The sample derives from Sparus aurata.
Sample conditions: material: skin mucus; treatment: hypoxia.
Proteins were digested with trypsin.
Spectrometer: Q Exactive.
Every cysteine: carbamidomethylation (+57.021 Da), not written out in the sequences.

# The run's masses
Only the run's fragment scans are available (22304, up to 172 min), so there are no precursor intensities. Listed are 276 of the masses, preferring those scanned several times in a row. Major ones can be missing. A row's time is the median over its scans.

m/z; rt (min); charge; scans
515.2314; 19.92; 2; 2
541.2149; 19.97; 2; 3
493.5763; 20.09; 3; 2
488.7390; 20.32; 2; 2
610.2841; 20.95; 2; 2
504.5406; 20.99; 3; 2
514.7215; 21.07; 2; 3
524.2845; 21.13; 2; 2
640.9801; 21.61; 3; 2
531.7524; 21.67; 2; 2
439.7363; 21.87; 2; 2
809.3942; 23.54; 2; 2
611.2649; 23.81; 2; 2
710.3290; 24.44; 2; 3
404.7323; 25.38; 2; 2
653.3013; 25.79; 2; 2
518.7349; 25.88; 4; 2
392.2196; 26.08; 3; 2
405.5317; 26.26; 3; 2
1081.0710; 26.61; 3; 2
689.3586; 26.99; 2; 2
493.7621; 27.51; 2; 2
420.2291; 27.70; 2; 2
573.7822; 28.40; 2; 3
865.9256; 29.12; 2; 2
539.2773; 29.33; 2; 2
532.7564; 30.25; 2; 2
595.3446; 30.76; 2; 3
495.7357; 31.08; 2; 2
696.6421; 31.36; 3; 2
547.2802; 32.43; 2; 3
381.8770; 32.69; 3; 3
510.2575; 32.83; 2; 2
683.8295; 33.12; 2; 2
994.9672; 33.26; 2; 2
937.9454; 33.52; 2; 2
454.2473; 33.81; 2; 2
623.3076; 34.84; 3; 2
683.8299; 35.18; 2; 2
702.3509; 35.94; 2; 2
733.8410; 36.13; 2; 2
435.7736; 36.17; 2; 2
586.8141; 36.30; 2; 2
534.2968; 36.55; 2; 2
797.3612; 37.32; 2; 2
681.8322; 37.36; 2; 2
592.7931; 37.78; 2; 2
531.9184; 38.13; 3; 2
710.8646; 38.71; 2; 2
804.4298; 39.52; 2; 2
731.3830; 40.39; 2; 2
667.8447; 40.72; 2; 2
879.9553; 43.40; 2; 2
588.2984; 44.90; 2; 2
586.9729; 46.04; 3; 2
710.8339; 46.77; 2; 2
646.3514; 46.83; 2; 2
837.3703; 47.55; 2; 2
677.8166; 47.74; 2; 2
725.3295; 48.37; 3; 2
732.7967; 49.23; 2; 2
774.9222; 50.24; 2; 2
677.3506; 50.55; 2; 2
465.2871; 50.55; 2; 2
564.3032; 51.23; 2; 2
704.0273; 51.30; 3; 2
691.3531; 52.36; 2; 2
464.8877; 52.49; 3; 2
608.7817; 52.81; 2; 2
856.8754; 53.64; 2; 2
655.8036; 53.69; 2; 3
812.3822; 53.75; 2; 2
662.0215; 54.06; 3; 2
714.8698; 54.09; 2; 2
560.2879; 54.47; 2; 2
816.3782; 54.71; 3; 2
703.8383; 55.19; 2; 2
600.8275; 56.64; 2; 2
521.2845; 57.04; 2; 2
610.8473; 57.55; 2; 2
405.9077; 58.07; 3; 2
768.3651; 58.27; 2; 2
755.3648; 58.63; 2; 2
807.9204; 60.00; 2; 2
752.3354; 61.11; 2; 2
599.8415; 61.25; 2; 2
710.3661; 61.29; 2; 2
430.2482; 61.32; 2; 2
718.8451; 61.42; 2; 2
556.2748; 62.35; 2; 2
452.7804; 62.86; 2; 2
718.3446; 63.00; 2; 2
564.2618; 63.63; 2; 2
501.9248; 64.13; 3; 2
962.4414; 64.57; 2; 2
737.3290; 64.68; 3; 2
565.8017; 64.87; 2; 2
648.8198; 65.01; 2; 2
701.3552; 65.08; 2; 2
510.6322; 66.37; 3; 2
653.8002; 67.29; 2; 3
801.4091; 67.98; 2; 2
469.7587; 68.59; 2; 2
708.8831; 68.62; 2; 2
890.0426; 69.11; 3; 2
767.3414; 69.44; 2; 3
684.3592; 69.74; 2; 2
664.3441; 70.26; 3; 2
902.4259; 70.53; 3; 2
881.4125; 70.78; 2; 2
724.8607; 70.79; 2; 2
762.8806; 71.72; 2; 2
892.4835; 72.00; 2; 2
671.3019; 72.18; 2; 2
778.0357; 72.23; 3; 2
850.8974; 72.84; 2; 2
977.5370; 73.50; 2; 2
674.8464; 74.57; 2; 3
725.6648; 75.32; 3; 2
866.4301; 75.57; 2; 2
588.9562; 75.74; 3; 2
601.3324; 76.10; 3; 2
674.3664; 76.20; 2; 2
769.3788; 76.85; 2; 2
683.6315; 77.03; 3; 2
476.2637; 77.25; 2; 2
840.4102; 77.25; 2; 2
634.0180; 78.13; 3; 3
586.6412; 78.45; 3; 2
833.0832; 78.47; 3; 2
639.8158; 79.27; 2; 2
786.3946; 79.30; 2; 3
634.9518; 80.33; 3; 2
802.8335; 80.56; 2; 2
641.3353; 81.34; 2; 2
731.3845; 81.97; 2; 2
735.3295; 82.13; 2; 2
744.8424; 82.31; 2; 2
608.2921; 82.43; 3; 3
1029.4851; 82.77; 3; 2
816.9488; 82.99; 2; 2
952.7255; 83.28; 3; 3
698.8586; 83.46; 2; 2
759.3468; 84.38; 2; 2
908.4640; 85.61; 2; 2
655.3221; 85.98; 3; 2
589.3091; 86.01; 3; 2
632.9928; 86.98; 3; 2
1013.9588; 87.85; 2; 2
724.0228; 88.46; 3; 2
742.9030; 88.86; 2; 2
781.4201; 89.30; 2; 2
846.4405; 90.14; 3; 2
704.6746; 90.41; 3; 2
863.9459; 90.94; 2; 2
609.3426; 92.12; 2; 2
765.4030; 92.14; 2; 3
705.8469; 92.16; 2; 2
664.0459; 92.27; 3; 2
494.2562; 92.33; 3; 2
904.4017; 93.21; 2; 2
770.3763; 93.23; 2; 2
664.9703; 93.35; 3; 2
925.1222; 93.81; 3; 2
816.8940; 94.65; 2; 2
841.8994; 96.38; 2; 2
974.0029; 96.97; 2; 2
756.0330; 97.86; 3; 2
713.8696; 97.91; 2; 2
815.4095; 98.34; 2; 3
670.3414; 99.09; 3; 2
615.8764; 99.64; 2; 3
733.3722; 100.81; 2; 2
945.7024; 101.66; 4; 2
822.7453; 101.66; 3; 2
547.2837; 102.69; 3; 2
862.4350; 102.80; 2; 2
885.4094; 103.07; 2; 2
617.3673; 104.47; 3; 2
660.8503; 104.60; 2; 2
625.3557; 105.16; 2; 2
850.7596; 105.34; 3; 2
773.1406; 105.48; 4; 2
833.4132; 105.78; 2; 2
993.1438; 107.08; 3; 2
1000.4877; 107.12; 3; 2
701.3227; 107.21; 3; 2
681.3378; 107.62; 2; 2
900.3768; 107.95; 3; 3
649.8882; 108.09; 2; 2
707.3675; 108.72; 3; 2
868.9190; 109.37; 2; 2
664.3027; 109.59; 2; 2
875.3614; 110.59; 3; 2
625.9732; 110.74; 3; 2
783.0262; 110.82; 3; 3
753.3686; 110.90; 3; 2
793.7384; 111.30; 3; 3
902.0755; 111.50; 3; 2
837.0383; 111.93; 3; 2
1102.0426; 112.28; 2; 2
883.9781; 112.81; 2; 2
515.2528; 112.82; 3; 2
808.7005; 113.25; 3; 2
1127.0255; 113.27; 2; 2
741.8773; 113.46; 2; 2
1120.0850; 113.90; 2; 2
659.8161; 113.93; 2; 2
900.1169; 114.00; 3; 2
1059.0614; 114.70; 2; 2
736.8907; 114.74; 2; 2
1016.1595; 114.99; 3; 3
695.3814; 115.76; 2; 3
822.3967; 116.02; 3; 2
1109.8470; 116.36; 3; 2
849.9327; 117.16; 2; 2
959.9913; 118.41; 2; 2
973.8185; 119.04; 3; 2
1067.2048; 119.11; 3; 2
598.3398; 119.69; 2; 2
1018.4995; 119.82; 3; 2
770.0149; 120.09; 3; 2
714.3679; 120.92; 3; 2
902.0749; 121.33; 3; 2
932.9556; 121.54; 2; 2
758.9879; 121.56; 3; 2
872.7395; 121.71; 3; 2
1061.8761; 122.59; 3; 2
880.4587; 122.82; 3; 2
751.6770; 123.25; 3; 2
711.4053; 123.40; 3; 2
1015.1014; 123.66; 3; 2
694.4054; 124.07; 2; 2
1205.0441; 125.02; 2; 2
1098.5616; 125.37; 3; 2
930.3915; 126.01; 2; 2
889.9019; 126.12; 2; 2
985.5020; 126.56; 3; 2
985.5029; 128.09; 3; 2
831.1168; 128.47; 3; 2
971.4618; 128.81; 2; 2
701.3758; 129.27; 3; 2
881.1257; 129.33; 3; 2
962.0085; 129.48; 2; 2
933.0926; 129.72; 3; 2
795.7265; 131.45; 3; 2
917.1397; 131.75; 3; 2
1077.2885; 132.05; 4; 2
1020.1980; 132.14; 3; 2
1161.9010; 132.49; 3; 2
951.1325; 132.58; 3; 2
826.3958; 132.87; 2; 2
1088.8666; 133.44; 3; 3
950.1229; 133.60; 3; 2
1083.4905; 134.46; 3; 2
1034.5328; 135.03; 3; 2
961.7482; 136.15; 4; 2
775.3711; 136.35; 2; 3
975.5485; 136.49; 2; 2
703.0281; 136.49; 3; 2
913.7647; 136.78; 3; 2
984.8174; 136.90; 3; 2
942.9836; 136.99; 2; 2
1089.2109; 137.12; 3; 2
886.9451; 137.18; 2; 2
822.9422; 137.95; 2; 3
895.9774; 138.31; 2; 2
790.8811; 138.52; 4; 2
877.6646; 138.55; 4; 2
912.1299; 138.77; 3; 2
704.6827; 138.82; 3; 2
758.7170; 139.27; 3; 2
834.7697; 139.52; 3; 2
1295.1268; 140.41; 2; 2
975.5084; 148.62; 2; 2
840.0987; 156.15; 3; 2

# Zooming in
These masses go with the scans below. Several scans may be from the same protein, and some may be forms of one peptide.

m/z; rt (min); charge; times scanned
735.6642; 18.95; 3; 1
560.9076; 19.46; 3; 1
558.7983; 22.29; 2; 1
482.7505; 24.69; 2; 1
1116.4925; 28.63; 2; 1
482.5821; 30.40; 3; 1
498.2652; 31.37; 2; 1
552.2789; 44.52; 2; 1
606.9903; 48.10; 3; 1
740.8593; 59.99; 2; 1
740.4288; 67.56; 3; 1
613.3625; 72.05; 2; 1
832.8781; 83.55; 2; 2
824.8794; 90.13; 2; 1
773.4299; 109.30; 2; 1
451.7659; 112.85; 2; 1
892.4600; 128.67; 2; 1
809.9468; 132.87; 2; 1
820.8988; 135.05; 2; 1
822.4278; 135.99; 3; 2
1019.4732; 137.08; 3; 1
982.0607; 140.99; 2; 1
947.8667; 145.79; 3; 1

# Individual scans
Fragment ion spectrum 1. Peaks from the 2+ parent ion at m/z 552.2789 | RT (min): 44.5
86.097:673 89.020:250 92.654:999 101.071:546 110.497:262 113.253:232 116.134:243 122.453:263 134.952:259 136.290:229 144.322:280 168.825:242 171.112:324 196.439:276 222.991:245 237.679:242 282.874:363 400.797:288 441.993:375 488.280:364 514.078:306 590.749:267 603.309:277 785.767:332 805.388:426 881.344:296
Top hit: LGQAMDAELR - good
From: Succinate-semialdehyde dehydrogenase (ALDH5A1, A0A671WHH4)
Peak annotations:
86.097 673 imm(L/I)
89.020 250 unassigned
92.654 999 unassigned
101.071 546 imm(Q)
110.497 262 unassigned
113.253 232 unassigned
116.134 243 unassigned
122.453 263 unassigned
134.952 259 unassigned
136.290 229 unassigned
144.322 280 unassigned
168.825 242 unassigned
171.112 324 b2
196.439 276 unassigned
222.991 245 unassigned
237.679 242 unassigned
282.874 363 unassigned
400.797 288 unassigned
441.993 375 unassigned
488.280 364 y4
514.078 306 unassigned
590.749 267 unassigned
603.309 277 y5
785.767 332 unassigned
805.388 426 y7
881.344 296 unassigned

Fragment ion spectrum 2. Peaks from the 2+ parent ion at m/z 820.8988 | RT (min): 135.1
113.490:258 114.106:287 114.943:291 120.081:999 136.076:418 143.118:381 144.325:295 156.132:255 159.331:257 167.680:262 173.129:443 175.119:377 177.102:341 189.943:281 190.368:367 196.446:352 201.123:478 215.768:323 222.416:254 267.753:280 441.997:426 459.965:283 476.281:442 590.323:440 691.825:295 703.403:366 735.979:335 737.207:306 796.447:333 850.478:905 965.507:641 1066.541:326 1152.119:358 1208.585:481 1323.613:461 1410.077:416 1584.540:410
Top hit: FGIDDQDFLNSLTR - firm
From: Phosphatidylinositol 5-phosphate 4-kinase type-2 alpha (PIP4K2A, A0A671WBN8)
Peak annotations:
113.490 258 unassigned
114.106 287 unassigned
114.943 291 unassigned
120.081 999 imm(F)
136.076 418 unassigned
143.118 381 unassigned
144.325 295 unassigned
156.132 255 unassigned
159.331 257 unassigned
167.680 262 unassigned
173.129 443 unassigned
175.119 377 y1
177.102 341 a2
189.943 281 unassigned
190.368 367 unassigned
196.446 352 unassigned
201.123 478 unassigned
215.768 323 unassigned
222.416 254 unassigned
267.753 280 unassigned
441.997 426 unassigned
459.965 283 unassigned
476.281 442 y4
590.323 440 y5
691.825 295 unassigned
703.403 366 y6
735.979 335 unassigned
737.207 306 unassigned
796.447 333 unassigned
850.478 905 y7
965.507 641 y8
1066.541 326 unassigned
1152.119 358 unassigned
1208.585 481 y10
1323.613 461 y11
1410.077 416 unassigned
1584.540 410 unassigned

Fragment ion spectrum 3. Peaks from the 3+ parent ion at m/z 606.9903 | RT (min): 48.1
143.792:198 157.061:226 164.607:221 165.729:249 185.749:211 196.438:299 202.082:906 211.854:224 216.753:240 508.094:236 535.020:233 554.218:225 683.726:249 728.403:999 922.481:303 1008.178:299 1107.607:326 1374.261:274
Top hit: SNVNGGAIAIGHPLGASGAR - tentative
From: 3-ketoacyl-CoA thiolase, mitochondrial (ACAA2, A0A0B4KJJ6), if the peptide is right
Peak annotations:
143.792 198 unassigned
157.061 226 unassigned
164.607 221 unassigned
165.729 249 unassigned
185.749 211 unassigned
196.438 299 unassigned
202.082 906 b2
211.854 224 unassigned
216.753 240 unassigned
508.094 236 unassigned
535.020 233 unassigned
554.218 225 unassigned
683.726 249 unassigned
728.403 999 y8
922.481 303 y10
1008.178 299 unassigned
1107.607 326 unassigned
1374.261 274 unassigned

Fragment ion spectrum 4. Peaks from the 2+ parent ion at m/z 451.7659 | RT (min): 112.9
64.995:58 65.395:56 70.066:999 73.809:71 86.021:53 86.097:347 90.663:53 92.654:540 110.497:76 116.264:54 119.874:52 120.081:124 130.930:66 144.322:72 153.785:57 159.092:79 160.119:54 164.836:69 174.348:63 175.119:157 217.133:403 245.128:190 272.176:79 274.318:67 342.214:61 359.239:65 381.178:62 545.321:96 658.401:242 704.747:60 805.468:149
Top hit: no reliable match

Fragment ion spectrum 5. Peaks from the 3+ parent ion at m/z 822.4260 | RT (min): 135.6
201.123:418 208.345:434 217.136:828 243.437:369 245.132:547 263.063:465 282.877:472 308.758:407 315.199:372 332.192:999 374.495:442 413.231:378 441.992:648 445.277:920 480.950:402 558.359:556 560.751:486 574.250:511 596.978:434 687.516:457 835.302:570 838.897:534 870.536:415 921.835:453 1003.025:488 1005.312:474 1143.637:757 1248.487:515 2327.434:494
Top hit: LMPYTETSTGQLTQDLQLLANK - tentative
From: Apolipoprotein Eb (apoeb, A0A2R2UKZ3), if the peptide is right
Peak annotations:
201.123 418 unassigned
208.345 434 unassigned
217.136 828 a2
243.437 369 unassigned
245.132 547 b2
263.063 465 unassigned
282.877 472 unassigned
308.758 407 unassigned
315.199 372 unassigned
332.192 999 y3
374.495 442 unassigned
413.231 378 unassigned
441.992 648 unassigned
445.277 920 y4
480.950 402 unassigned
558.359 556 y5
560.751 486 unassigned
574.250 511 unassigned
596.978 434 unassigned
687.516 457 unassigned
835.302 570 unassigned
838.897 534 unassigned
870.536 415 unassigned
921.835 453 unassigned
1003.025 488 unassigned
1005.312 474 unassigned
1143.637 757 y10
1248.487 515 unassigned
2327.434 494 unassigned

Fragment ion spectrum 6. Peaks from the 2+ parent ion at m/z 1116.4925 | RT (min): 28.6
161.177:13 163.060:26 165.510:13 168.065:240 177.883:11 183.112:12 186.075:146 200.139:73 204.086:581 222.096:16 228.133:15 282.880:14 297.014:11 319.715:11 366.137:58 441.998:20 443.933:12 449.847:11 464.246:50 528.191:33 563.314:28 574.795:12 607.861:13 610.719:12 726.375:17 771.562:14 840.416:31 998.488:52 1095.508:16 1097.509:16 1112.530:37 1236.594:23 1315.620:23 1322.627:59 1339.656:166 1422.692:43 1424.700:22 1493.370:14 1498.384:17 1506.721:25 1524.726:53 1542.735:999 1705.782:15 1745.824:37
Top hit: NIN(HexNAc2Hex3)GTNYVSTTR - good
From: Cathepsin Z (CTSZ, A0A671YI65)
Peak annotations:
161.177 13 unassigned
163.060 26 unassigned
165.510 13 unassigned
168.065 240 HexNAc-2H2O oxonium
177.883 11 unassigned
183.112 12 unassigned
186.075 146 HexNAc-H2O oxonium
200.139 73 a2
204.086 581 HexNAc oxonium
222.096 16 unassigned
228.133 15 b2
282.880 14 unassigned
297.014 11 unassigned
319.715 11 unassigned
366.137 58 HexHexNAc oxonium
441.998 20 unassigned
443.933 12 unassigned
449.847 11 unassigned
464.246 50 y4
528.191 33 Hex2HexNAc oxonium
563.314 28 y5
574.795 12 unassigned
607.861 13 unassigned
610.719 12 unassigned
726.375 17 y6
771.562 14 unassigned
840.416 31 y7
998.488 52 y9
1095.508 16 y10-17
1097.509 16 unassigned
1112.530 37 y10
1236.594 23 unassigned
1315.620 23 unassigned
1322.627 59 unassigned
1339.656 166 Y0
1422.692 43 unassigned
1424.700 22 unassigned
1493.370 14 unassigned
1498.384 17 unassigned
1506.721 25 unassigned
1524.726 53 unassigned
1542.735 999 Y1
1705.782 15 unassigned
1745.824 37 Y2

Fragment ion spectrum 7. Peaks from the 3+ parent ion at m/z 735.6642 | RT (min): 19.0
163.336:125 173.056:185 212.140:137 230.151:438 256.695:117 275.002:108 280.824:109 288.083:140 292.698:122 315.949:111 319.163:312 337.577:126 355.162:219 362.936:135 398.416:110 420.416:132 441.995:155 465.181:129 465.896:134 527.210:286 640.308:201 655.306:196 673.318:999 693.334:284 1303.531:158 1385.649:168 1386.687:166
Top hit: AYSHHSHVNVSWCFVCSK - tentative or NGDSSETKPDAAETKPAADGDK via the M+1 peak - speculative
The evidence is split between these peptides.
From: Nuclear receptor binding SET domain protein 2 (NSD2, A0A671XII3), if the peptide is right
Peak annotations (first sequence):
163.336 125 unassigned
173.056 185 unassigned
212.140 137 unassigned
230.151 438 unassigned
256.695 117 unassigned
275.002 108 unassigned
280.824 109 unassigned
288.083 140 unassigned
292.698 122 unassigned
315.949 111 unassigned
319.163 312 unassigned
337.577 126 unassigned
355.162 219 unassigned
362.936 135 unassigned
398.416 110 unassigned
420.416 132 unassigned
441.995 155 unassigned
465.181 129 unassigned
465.896 134 unassigned
527.210 286 unassigned
640.308 201 y5
655.306 196 unassigned
673.318 999 unassigned
693.334 284 y11(2+)
1303.531 158 unassigned
1385.649 168 y11
1386.687 166 unassigned

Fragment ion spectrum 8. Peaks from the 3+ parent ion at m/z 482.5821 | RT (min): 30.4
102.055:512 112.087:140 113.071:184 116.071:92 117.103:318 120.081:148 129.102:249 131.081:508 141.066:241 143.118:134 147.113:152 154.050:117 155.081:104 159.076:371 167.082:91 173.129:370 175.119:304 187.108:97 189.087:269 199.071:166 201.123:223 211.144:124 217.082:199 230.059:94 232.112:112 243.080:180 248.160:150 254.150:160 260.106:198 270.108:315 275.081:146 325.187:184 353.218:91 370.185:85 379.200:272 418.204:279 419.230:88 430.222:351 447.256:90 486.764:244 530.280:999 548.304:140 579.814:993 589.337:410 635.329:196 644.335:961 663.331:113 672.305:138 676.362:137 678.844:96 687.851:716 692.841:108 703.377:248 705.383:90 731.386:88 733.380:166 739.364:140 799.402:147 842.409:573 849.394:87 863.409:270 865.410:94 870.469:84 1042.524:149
Top hit: ASEVSIGIRDNER - firm
From: Scinderin like b (scinlb, A0A671XSP4)
Peak annotations:
102.055 512 imm(E)
112.087 140 imm(R-17)
113.071 184 unassigned
116.071 92 unassigned
117.103 318 unassigned
120.081 148 unassigned
129.102 249 unassigned
131.081 508 a2
141.066 241 b2-18
143.118 134 unassigned
147.113 152 unassigned
154.050 117 unassigned
155.081 104 unassigned
159.076 371 b2
167.082 91 unassigned
173.129 370 internal SI-28
175.119 304 y1
187.108 97 internal VS
189.087 269 internal SE-28
199.071 166 internal SE-18
201.123 223 internal SI
211.144 124 unassigned
217.082 199 internal SE
230.059 94 unassigned
232.112 112 unassigned
243.080 180 unassigned
248.160 150 unassigned
254.150 160 unassigned
260.106 198 unassigned
270.108 315 b3-18
275.081 146 unassigned
325.187 184 unassigned
353.218 91 unassigned
370.185 85 unassigned
379.200 272 unassigned
418.204 279 y3
419.230 88 unassigned
430.222 351 y7(2+)
447.256 90 unassigned
486.764 244 y8(2+)
530.280 999 y9(2+)
548.304 140 unassigned
579.814 993 y10(2+)
589.337 410 unassigned
635.329 196 y11-18(2+)
644.335 961 unassigned
663.331 113 unassigned
672.305 138 y5-17
676.362 137 unassigned
678.844 96 y12-18(2+)
687.851 716 y12(2+)
692.841 108 unassigned
703.377 248 unassigned
705.383 90 unassigned
731.386 88 unassigned
733.380 166 unassigned
739.364 140 unassigned
799.402 147 unassigned
842.409 573 y7-17
849.394 87 unassigned
863.409 270 unassigned
865.410 94 unassigned
870.469 84 unassigned
1042.524 149 y9-17

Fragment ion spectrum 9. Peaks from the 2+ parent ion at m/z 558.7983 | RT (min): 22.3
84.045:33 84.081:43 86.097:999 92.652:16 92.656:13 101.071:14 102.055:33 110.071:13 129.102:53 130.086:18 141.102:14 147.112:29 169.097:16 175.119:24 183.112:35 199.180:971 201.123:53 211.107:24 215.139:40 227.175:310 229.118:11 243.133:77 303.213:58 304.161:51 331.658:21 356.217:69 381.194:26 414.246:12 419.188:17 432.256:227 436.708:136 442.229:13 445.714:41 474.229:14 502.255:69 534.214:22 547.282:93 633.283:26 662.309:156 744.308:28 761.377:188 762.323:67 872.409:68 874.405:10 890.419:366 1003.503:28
Top hit: LIEVDDERK - firm
From: 40S ribosomal protein S6 (RPS6, A0A671WV63)
Peak annotations:
84.045 33 imm(E-18)
84.081 43 imm(K-17)
86.097 999 imm(L/I)
92.652 16 unassigned
92.656 13 unassigned
101.071 14 unassigned
102.055 33 imm(E)
110.071 13 unassigned
129.102 53 y1-18
130.086 18 y1-17
141.102 14 unassigned
147.112 29 y1
169.097 16 unassigned
175.119 24 unassigned
183.112 35 unassigned
199.180 971 a2
201.123 53 internal EV-28
211.107 24 internal EV-18
215.139 40 internal IE-28
227.175 310 b2
229.118 11 internal EV
243.133 77 internal IE
303.213 58 y2
304.161 51 unassigned
331.658 21 y5(2+)
356.217 69 b3
381.194 26 y6(2+)
414.246 12 y3-18
419.188 17 unassigned
432.256 227 y3
436.708 136 y7-18(2+)
442.229 13 unassigned
445.714 41 y7(2+)
474.229 14 unassigned
502.255 69 y8(2+)
534.214 22 unassigned
547.282 93 y4
633.283 26 unassigned
662.309 156 y5
744.308 28 unassigned
761.377 188 y6
762.323 67 unassigned
872.409 68 y7-18
874.405 10 unassigned
890.419 366 y7
1003.503 28 y8

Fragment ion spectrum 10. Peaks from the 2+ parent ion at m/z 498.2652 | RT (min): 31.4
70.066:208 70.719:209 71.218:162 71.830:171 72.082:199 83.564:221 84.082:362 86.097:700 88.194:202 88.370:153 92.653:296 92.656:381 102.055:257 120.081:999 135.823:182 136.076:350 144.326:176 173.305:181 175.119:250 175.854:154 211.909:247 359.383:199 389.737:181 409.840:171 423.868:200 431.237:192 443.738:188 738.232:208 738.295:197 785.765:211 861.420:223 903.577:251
Top hit: not identified

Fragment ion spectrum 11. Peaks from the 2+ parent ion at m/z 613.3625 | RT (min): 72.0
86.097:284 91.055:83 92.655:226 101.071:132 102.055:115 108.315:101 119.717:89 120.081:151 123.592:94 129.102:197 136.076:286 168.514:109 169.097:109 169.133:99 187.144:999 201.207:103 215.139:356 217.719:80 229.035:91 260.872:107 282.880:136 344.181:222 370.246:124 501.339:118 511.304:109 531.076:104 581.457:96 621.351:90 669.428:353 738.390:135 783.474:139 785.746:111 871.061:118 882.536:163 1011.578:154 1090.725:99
Top hit: TLEVNPAIQLK - firm
From: Prostaglandin D2 synthase b, tandem duplicate 1 (ptgdsb.1, A0A671WD66)
Peak annotations:
86.097 284 imm(L/I)
91.055 83 unassigned
92.655 226 unassigned
101.071 132 imm(Q)
102.055 115 imm(E)
108.315 101 unassigned
119.717 89 unassigned
120.081 151 unassigned
123.592 94 unassigned
129.102 197 y1-18
136.076 286 unassigned
168.514 109 unassigned
169.097 109 internal PA
169.133 99 unassigned
187.144 999 a2
201.207 103 unassigned
215.139 356 b2
217.719 80 unassigned
229.035 91 unassigned
260.872 107 unassigned
282.880 136 unassigned
344.181 222 b3
370.246 124 y3-18
501.339 118 y4
511.304 109 unassigned
531.076 104 unassigned
581.457 96 unassigned
621.351 90 unassigned
669.428 353 y6
738.390 135 unassigned
783.474 139 y7
785.746 111 unassigned
871.061 118 unassigned
882.536 163 y8
1011.578 154 y9
1090.725 99 unassigned

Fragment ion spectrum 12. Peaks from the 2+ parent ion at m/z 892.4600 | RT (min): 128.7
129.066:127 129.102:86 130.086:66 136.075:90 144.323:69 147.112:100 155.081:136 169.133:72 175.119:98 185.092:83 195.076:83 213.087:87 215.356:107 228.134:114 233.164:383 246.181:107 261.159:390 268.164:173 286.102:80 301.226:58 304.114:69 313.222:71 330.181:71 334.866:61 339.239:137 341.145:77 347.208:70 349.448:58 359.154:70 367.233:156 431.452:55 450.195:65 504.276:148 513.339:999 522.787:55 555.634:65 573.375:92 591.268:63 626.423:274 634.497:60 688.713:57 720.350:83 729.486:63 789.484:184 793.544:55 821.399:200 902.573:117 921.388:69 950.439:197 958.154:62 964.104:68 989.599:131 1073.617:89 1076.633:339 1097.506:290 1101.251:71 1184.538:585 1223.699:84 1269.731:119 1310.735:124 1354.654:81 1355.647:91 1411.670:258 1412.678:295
Top hit: GAETDSFSSLYLPGLVK - firm
From: 26S proteasome non-ATPase regulatory subunit 5 (PSMD5, A0A671W8D0)
Peak annotations:
129.066 127 b2
129.102 86 y1-18
130.086 66 y1-17
136.075 90 imm(Y)
144.323 69 unassigned
147.112 100 y1
155.081 136 unassigned
169.133 72 unassigned
175.119 98 unassigned
185.092 83 unassigned
195.076 83 unassigned
213.087 87 unassigned
215.356 107 unassigned
228.134 114 unassigned
233.164 383 unassigned
246.181 107 y2
261.159 390 unassigned
268.164 173 internal LPG
286.102 80 internal TDS-18
301.226 58 unassigned
304.114 69 internal TDS
313.222 71 unassigned
330.181 71 unassigned
334.866 61 unassigned
339.239 137 unassigned
341.145 77 b4-18
347.208 70 unassigned
349.448 58 unassigned
359.154 70 b4
367.233 156 internal PGLV
431.452 55 unassigned
450.195 65 unassigned
504.276 148 unassigned
513.339 999 y5
522.787 55 unassigned
555.634 65 unassigned
573.375 92 unassigned
591.268 63 unassigned
626.423 274 y6
634.497 60 unassigned
688.713 57 unassigned
720.350 83 unassigned
729.486 63 unassigned
789.484 184 y7
793.544 55 unassigned
821.399 200 unassigned
902.573 117 y8
921.388 69 unassigned
950.439 197 unassigned
958.154 62 unassigned
964.104 68 unassigned
989.599 131 y9
1073.617 89 unassigned
1076.633 339 y10
1097.506 290 unassigned
1101.251 71 unassigned
1184.538 585 unassigned
1223.699 84 y11
1269.731 119 unassigned
1310.735 124 y12
1354.654 81 unassigned
1355.647 91 unassigned
1411.670 258 unassigned
1412.678 295 unassigned

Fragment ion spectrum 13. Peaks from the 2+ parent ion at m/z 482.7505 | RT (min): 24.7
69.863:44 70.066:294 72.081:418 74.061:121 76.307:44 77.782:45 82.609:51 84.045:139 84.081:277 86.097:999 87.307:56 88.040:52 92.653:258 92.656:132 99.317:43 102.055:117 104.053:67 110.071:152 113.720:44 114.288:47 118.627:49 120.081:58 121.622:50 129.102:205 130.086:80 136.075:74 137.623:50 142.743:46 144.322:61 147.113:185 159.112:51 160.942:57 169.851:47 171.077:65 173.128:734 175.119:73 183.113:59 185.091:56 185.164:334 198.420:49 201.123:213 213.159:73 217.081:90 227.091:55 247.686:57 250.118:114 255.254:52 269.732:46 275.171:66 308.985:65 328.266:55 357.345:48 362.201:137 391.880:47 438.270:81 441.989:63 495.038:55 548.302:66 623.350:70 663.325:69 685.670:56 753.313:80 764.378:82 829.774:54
Top hit: SLTDSVSGAK - firm
From: Apoptotic peptidase activating factor 1 (APAF1, A0A671VVD9)
Peak annotations:
69.863 44 unassigned
70.066 294 unassigned
72.081 418 imm(V)
74.061 121 imm(T)
76.307 44 unassigned
77.782 45 unassigned
82.609 51 unassigned
84.045 139 unassigned
84.081 277 imm(K-17)
86.097 999 imm(L/I)
87.307 56 unassigned
88.040 52 imm(D)
92.653 258 unassigned
92.656 132 unassigned
99.317 43 unassigned
102.055 117 unassigned
104.053 67 unassigned
110.071 152 unassigned
113.720 44 unassigned
114.288 47 unassigned
118.627 49 unassigned
120.081 58 unassigned
121.622 50 unassigned
129.102 205 y1-18
130.086 80 y1-17
136.075 74 unassigned
137.623 50 unassigned
142.743 46 unassigned
144.322 61 unassigned
147.113 185 y1
159.112 51 unassigned
160.942 57 unassigned
169.851 47 unassigned
171.077 65 unassigned
173.128 734 a2
175.119 73 unassigned
183.113 59 b2-18
185.091 56 unassigned
185.164 334 unassigned
198.420 49 unassigned
201.123 213 b2
213.159 73 unassigned
217.081 90 internal TD
227.091 55 unassigned
247.686 57 unassigned
250.118 114 unassigned
255.254 52 unassigned
269.732 46 unassigned
275.171 66 y3
308.985 65 unassigned
328.266 55 unassigned
357.345 48 unassigned
362.201 137 y4
391.880 47 unassigned
438.270 81 unassigned
441.989 63 unassigned
495.038 55 unassigned
548.302 66 y6
623.350 70 unassigned
663.325 69 y7
685.670 56 unassigned
753.313 80 unassigned
764.378 82 y8
829.774 54 unassigned

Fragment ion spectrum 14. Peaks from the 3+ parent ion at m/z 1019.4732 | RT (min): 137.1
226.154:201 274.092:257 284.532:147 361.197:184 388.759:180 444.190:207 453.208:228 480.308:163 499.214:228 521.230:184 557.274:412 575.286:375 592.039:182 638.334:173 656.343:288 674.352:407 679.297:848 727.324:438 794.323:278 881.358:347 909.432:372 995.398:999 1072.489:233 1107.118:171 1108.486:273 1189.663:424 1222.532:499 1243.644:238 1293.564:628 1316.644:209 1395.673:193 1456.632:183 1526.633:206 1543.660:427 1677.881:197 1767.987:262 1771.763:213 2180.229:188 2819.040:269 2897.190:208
Top hit: TGTAMLVPTAGGDLDLSYANLNSDGTCWR - firm
From: Prostaglandin D2 synthase b, tandem duplicate 1 (ptgdsb.1, A0A671WD66)
Peak annotations:
226.154 201 unassigned
274.092 257 unassigned
284.532 147 unassigned
361.197 184 y2
388.759 180 unassigned
444.190 207 b5-18
453.208 228 unassigned
480.308 163 unassigned
499.214 228 internal PTAGGD
521.230 184 y3
557.274 412 b6-18
575.286 375 b6
592.039 182 unassigned
638.334 173 unassigned
656.343 288 b7-18
674.352 407 b7
679.297 848 y5
727.324 438 unassigned
794.323 278 y6
881.358 347 y7
909.432 372 unassigned
995.398 999 y8
1072.489 233 unassigned
1107.118 171 unassigned
1108.486 273 y9
1189.663 424 unassigned
1222.532 499 y10
1243.644 238 unassigned
1293.564 628 y11
1316.644 209 unassigned
1395.673 193 unassigned
1456.632 183 y12
1526.633 206 y13-17
1543.660 427 y13
1677.881 197 unassigned
1767.987 262 unassigned
1771.763 213 y15
2180.229 188 unassigned
2819.040 269 unassigned
2897.190 208 unassigned

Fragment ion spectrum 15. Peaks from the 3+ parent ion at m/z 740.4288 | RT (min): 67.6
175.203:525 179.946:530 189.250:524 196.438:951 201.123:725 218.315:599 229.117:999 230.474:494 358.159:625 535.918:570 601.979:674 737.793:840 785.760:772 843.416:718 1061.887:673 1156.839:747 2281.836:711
Top hit: no reliable match

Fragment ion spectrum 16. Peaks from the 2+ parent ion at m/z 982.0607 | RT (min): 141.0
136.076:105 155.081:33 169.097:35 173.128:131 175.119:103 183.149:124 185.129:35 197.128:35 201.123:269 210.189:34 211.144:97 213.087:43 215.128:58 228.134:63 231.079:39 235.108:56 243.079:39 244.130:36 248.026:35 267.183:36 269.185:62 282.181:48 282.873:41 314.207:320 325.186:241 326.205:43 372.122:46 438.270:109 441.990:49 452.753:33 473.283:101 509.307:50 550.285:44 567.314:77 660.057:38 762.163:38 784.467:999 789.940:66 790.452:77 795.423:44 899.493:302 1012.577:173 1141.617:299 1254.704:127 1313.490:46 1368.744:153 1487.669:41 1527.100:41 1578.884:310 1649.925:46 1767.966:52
Top hit: SLLAPLNLEIDPTIQAVR - firm
From: Cytoskeletal type II keratin 8 (A0A1S6JYS2)
Peak annotations:
136.076 105 unassigned
155.081 33 unassigned
169.097 35 internal AP
173.128 131 a2
175.119 103 y1
183.149 124 internal PL-28
185.129 35 internal LA
197.128 35 unassigned
201.123 269 b2
210.189 34 unassigned
211.144 97 internal PL
213.087 43 internal DP
215.128 58 unassigned
228.134 63 internal LN
231.079 39 unassigned
235.108 56 unassigned
243.079 39 unassigned
244.130 36 unassigned
248.026 35 unassigned
267.183 36 unassigned
269.185 62 unassigned
282.181 48 internal LAP
282.873 41 unassigned
314.207 320 b3
325.186 241 internal PLN
326.205 43 unassigned
372.122 46 unassigned
438.270 109 internal PLNL
441.990 49 unassigned
452.753 33 unassigned
473.283 101 y4
509.307 50 unassigned
550.285 44 unassigned
567.314 77 internal PLNLE
660.057 38 unassigned
762.163 38 unassigned
784.467 999 y7
789.940 66 y14(2+)
790.452 77 unassigned
795.423 44 unassigned
899.493 302 y8
1012.577 173 y9
1141.617 299 y10
1254.704 127 y11
1313.490 46 unassigned
1368.744 153 y12
1487.669 41 unassigned
1527.100 41 unassigned
1578.884 310 y14
1649.925 46 y15
1767.966 52 unassigned

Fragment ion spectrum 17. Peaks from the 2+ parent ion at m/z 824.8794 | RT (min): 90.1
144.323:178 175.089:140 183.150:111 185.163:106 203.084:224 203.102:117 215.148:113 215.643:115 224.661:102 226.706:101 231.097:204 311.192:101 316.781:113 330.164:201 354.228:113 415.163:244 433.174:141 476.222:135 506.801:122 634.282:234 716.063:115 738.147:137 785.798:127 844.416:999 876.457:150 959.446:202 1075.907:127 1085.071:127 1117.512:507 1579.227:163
Top hit: MATEVSADPLGDEWK - good
From: 40S ribosomal protein S6 (RPS6, A0A671WV63)
Peak annotations:
144.323 178 unassigned
175.089 140 a2
183.150 111 unassigned
185.163 106 unassigned
203.084 224 b2
203.102 117 internal TE-28
215.148 113 unassigned
215.643 115 unassigned
224.661 102 unassigned
226.706 101 unassigned
231.097 204 internal TE
311.192 101 unassigned
316.781 113 unassigned
330.164 201 internal TEV
354.228 113 unassigned
415.163 244 b4-18
433.174 141 b4
476.222 135 unassigned
506.801 122 unassigned
634.282 234 y5
716.063 115 unassigned
738.147 137 unassigned
785.798 127 unassigned
844.416 999 y7
876.457 150 unassigned
959.446 202 y8
1075.907 127 unassigned
1085.071 127 unassigned
1117.512 507 y10
1579.227 163 unassigned

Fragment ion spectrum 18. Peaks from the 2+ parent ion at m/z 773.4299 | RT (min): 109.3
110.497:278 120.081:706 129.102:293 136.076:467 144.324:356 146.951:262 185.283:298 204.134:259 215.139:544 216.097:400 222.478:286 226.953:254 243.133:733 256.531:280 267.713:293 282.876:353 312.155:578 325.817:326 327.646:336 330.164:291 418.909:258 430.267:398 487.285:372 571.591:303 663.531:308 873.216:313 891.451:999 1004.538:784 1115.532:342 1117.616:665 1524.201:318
Top hit: LESVLLEQFGPSVK - firm
From: RNA helicase (DHX58, A0A671XPU7)
Peak annotations:
110.497 278 unassigned
120.081 706 imm(F)
129.102 293 y1-18
136.076 467 unassigned
144.324 356 unassigned
146.951 262 unassigned
185.283 298 unassigned
204.134 259 unassigned
215.139 544 a2
216.097 400 unassigned
222.478 286 unassigned
226.953 254 unassigned
243.133 733 b2
256.531 280 unassigned
267.713 293 unassigned
282.876 353 unassigned
312.155 578 b3-18
325.817 326 unassigned
327.646 336 unassigned
330.164 291 b3
418.909 258 unassigned
430.267 398 y4
487.285 372 y5
571.591 303 unassigned
663.531 308 unassigned
873.216 313 unassigned
891.451 999 y8
1004.538 784 y9
1115.532 342 unassigned
1117.616 665 y10
1524.201 318 unassigned

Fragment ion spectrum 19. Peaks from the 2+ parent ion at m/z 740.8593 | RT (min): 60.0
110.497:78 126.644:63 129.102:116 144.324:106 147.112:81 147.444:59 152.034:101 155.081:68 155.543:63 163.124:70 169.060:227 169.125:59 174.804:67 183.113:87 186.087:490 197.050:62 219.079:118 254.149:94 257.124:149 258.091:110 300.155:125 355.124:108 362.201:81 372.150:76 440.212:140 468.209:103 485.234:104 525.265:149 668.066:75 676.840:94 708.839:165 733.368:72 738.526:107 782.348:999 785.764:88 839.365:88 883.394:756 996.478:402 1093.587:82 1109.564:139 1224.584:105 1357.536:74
Top hit: GQADLLTPCYSGAK - firm
From: Beta-hexosaminidase (HEXB, A0A671W3X0)
Peak annotations:
110.497 78 unassigned
126.644 63 unassigned
129.102 116 y1-18
144.324 106 unassigned
147.112 81 y1
147.444 59 unassigned
152.034 101 unassigned
155.081 68 unassigned
155.543 63 unassigned
163.124 70 unassigned
169.060 227 b2-17
169.125 59 unassigned
174.804 67 unassigned
183.113 87 unassigned
186.087 490 b2
197.050 62 unassigned
219.079 118 unassigned
254.149 94 unassigned
257.124 149 b3
258.091 110 internal PC
300.155 125 internal ADL
355.124 108 b4-17
362.201 81 y4
372.150 76 b4
440.212 140 unassigned
468.209 103 b5-17
485.234 104 b5
525.265 149 y5
668.066 75 unassigned
676.840 94 unassigned
708.839 165 unassigned
733.368 72 unassigned
738.526 107 unassigned
782.348 999 y7
785.764 88 unassigned
839.365 88 unassigned
883.394 756 y8
996.478 402 y9
1093.587 82 unassigned
1109.564 139 y10
1224.584 105 y11
1357.536 74 unassigned

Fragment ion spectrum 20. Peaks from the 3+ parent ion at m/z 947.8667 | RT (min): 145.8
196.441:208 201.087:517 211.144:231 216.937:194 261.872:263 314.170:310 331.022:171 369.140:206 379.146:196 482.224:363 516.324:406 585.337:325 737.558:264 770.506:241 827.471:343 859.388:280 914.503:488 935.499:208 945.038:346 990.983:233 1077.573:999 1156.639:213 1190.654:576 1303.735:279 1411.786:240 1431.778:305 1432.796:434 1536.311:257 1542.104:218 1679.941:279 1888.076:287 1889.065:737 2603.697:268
Top hit: AEIANLQTIPLFVQLLYSPVDNVKR - good
From: Junction plakoglobin a (JUP, A0A671TTF4)
Peak annotations:
196.441 208 unassigned
201.087 517 b2
211.144 231 internal IP
216.937 194 unassigned
261.872 263 unassigned
314.170 310 b3
331.022 171 unassigned
369.140 206 unassigned
379.146 196 unassigned
482.224 363 b5-17
516.324 406 y4
585.337 325 internal PLFVQ
737.558 264 unassigned
770.506 241 unassigned
827.471 343 y7
859.388 280 unassigned
914.503 488 y8
935.499 208 unassigned
945.038 346 unassigned
990.983 233 unassigned
1077.573 999 y9
1156.639 213 unassigned
1190.654 576 y10
1303.735 279 y11
1411.786 240 unassigned
1431.778 305 unassigned
1432.796 434 unassigned
1536.311 257 unassigned
1542.104 218 unassigned
1679.941 279 unassigned
1888.076 287 y16
1889.065 737 unassigned
2603.697 268 unassigned

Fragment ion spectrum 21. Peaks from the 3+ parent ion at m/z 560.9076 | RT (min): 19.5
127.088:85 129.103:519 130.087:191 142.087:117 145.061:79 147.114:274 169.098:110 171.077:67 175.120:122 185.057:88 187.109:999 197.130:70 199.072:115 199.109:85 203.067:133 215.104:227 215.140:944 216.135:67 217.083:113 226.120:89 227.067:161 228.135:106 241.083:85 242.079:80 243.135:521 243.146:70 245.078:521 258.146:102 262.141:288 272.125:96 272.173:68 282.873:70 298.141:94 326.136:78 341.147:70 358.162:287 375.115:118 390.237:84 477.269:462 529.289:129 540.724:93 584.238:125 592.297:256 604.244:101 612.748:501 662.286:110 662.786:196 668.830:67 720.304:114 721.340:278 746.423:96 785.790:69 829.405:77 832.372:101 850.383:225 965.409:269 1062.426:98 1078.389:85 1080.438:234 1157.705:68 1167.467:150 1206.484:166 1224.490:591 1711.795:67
Top hit: IEDVGSDDEEDSKDK - firm
From: Heat shock protein 90, alpha (cytosolic), class B member 1 (HSP90AB1, A0A671UEE4)
Peak annotations:
127.088 85 unassigned
129.103 519 y1-18
130.087 191 y1-17
142.087 117 unassigned
145.061 79 internal GS
147.114 274 y1
169.098 110 unassigned
171.077 67 unassigned
175.120 122 unassigned
185.057 88 internal SD-18
187.109 999 y3-17(2+)
197.130 70 unassigned
199.072 115 unassigned
199.109 85 unassigned
203.067 133 internal SD
215.104 227 internal DV
215.140 944 a2
216.135 67 internal SK
217.083 113 internal ED-28
226.120 89 unassigned
227.067 161 internal ED-18
228.135 106 unassigned
241.083 85 unassigned
242.079 80 unassigned
243.135 521 b2
243.146 70 unassigned
245.078 521 internal ED
258.146 102 unassigned
262.141 288 y2
272.125 96 internal DVG
272.173 68 unassigned
282.873 70 unassigned
298.141 94 unassigned
326.136 78 unassigned
341.147 70 unassigned
358.162 287 b3
375.115 118 internal GSDD
390.237 84 y3
477.269 462 y4
529.289 129 unassigned
540.724 93 y9(2+)
584.238 125 y10(2+)
592.297 256 y5
604.244 101 unassigned
612.748 501 y11(2+)
662.286 110 y12(2+)
662.786 196 unassigned
668.830 67 unassigned
720.304 114 unassigned
721.340 278 y6
746.423 96 unassigned
785.790 69 unassigned
829.405 77 unassigned
832.372 101 y7-18
850.383 225 y7
965.409 269 y8
1062.426 98 y9-18
1078.389 85 unassigned
1080.438 234 y9
1157.705 68 unassigned
1167.467 150 y10
1206.484 166 y11-18
1224.490 591 y11
1711.795 67 unassigned

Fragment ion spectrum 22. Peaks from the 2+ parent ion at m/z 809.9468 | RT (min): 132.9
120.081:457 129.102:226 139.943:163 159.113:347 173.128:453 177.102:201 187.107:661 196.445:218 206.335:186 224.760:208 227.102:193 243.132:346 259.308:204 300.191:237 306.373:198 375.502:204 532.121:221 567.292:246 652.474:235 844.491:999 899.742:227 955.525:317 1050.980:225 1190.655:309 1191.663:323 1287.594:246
Top hit: SVIEFAQPLCTILK - good
From: Protein FAM111A-like (LOC115589220, A0A671UJ99)
Peak annotations:
120.081 457 imm(F)
129.102 226 y1-18
139.943 163 unassigned
159.113 347 a2
173.128 453 unassigned
177.102 201 unassigned
187.107 661 b2
196.445 218 unassigned
206.335 186 unassigned
224.760 208 unassigned
227.102 193 unassigned
243.132 346 internal IE
259.308 204 unassigned
300.191 237 b3
306.373 198 unassigned
375.502 204 unassigned
532.121 221 unassigned
567.292 246 unassigned
652.474 235 unassigned
844.491 999 y7
899.742 227 unassigned
955.525 317 y8-17
1050.980 225 unassigned
1190.655 309 y10
1191.663 323 y10 M+1
1287.594 246 unassigned

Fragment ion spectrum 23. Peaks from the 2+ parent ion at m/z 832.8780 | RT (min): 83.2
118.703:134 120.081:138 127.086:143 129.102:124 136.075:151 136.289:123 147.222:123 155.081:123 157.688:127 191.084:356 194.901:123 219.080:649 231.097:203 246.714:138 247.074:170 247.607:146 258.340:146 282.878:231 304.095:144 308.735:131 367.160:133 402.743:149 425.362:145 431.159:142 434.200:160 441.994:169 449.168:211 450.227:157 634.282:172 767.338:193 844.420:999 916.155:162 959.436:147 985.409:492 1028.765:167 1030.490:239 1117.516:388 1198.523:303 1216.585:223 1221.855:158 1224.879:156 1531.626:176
Relative to scan 17, the neutral mass is about 16.00 Da heavier. Shared peaks include that scan's y5, y7 and y10. Moved by the same mass: scan 17's b2 to 219.080, b4 to 449.168.
Top hit: M(ox)ATEVSADPLGDEWK - firm
From: 40S ribosomal protein S6 (RPS6, A0A671WV63)
Peak annotations:
118.703 134 unassigned
120.081 138 unassigned
127.086 143 unassigned
129.102 124 y1-18
136.075 151 unassigned
136.289 123 unassigned
147.222 123 unassigned
155.081 123 b2-64
157.688 127 unassigned
191.084 356 a2
194.901 123 unassigned
219.080 649 b2
231.097 203 unassigned
246.714 138 unassigned
247.074 170 unassigned
247.607 146 unassigned
258.340 146 unassigned
282.878 231 unassigned
304.095 144 unassigned
308.735 131 unassigned
367.160 133 unassigned
402.743 149 unassigned
425.362 145 unassigned
431.159 142 b4-18
434.200 160 unassigned
441.994 169 unassigned
449.168 211 b4
450.227 157 unassigned
634.282 172 y5
767.338 193 unassigned
844.420 999 y7
916.155 162 unassigned
959.436 147 unassigned
985.409 492 unassigned
1028.765 167 unassigned
1030.490 239 y9
1117.516 388 y10
1198.523 303 unassigned
1216.585 223 y11
1221.855 158 unassigned
1224.879 156 unassigned
1531.626 176 unassigned

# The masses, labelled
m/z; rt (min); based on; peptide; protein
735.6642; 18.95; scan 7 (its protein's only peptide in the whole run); AYSHHSHVNVSWCFVCSK (only a guess); NSD2, if the peptide is right (rests on one peptide)
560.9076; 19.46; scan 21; IEDVGSDDEEDSKDK; HSP90AB1
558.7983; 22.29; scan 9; LIEVDDERK; RPS6
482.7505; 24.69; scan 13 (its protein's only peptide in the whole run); SLTDSVSGAK; APAF1 (rests on one peptide)
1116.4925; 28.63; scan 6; NIN(HexNAc2Hex3)GTNYVSTTR; CTSZ
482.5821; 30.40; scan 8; ASEVSIGIRDNER; scinlb
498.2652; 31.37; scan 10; unknown; -
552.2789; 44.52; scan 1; LGQAMDAELR; ALDH5A1
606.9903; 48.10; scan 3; SNVNGGAIAIGHPLGASGAR (uncertain); ACAA2, if the peptide is right
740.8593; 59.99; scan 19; GQADLLTPCYSGAK; HEXB
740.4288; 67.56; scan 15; unknown; -
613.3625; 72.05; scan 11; TLEVNPAIQLK; ptgdsb.1
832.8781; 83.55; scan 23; M(ox)ATEVSADPLGDEWK; RPS6
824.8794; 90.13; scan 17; MATEVSADPLGDEWK; RPS6
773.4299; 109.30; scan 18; LESVLLEQFGPSVK; DHX58
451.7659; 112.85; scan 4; unknown; -
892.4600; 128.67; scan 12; GAETDSFSSLYLPGLVK; PSMD5
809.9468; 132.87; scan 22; SVIEFAQPLCTILK; Protein FAM111A-like (A0A671UJ99)
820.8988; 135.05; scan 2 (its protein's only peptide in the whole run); FGIDDQDFLNSLTR; PIP4K2A (rests on one peptide)
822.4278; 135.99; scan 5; LMPYTETSTGQLTQDLQLLANK (uncertain); apoeb, if the peptide is right
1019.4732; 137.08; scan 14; TGTAMLVPTAGGDLDLSYANLNSDGTCWR; ptgdsb.1
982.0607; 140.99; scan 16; SLLAPLNLEIDPTIQAVR; Cytoskeletal type II keratin 8 (A0A1S6JYS2)
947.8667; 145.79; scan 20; AEIANLQTIPLFVQLLYSPVDNVKR; JUP

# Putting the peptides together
- Scans 9, 17 and 23: 2 peptides of 40S ribosomal protein S6 (RPS6, A0A671WV63). These scans cover residues 15-23 and 32-46 of its 249 residues.
- Scans 11 and 14: 2 peptides of Prostaglandin D2 synthase b, tandem duplicate 1 (ptgdsb.1, A0A671WD66). These scans cover residues 95-123 and 183-193 of its 220 residues.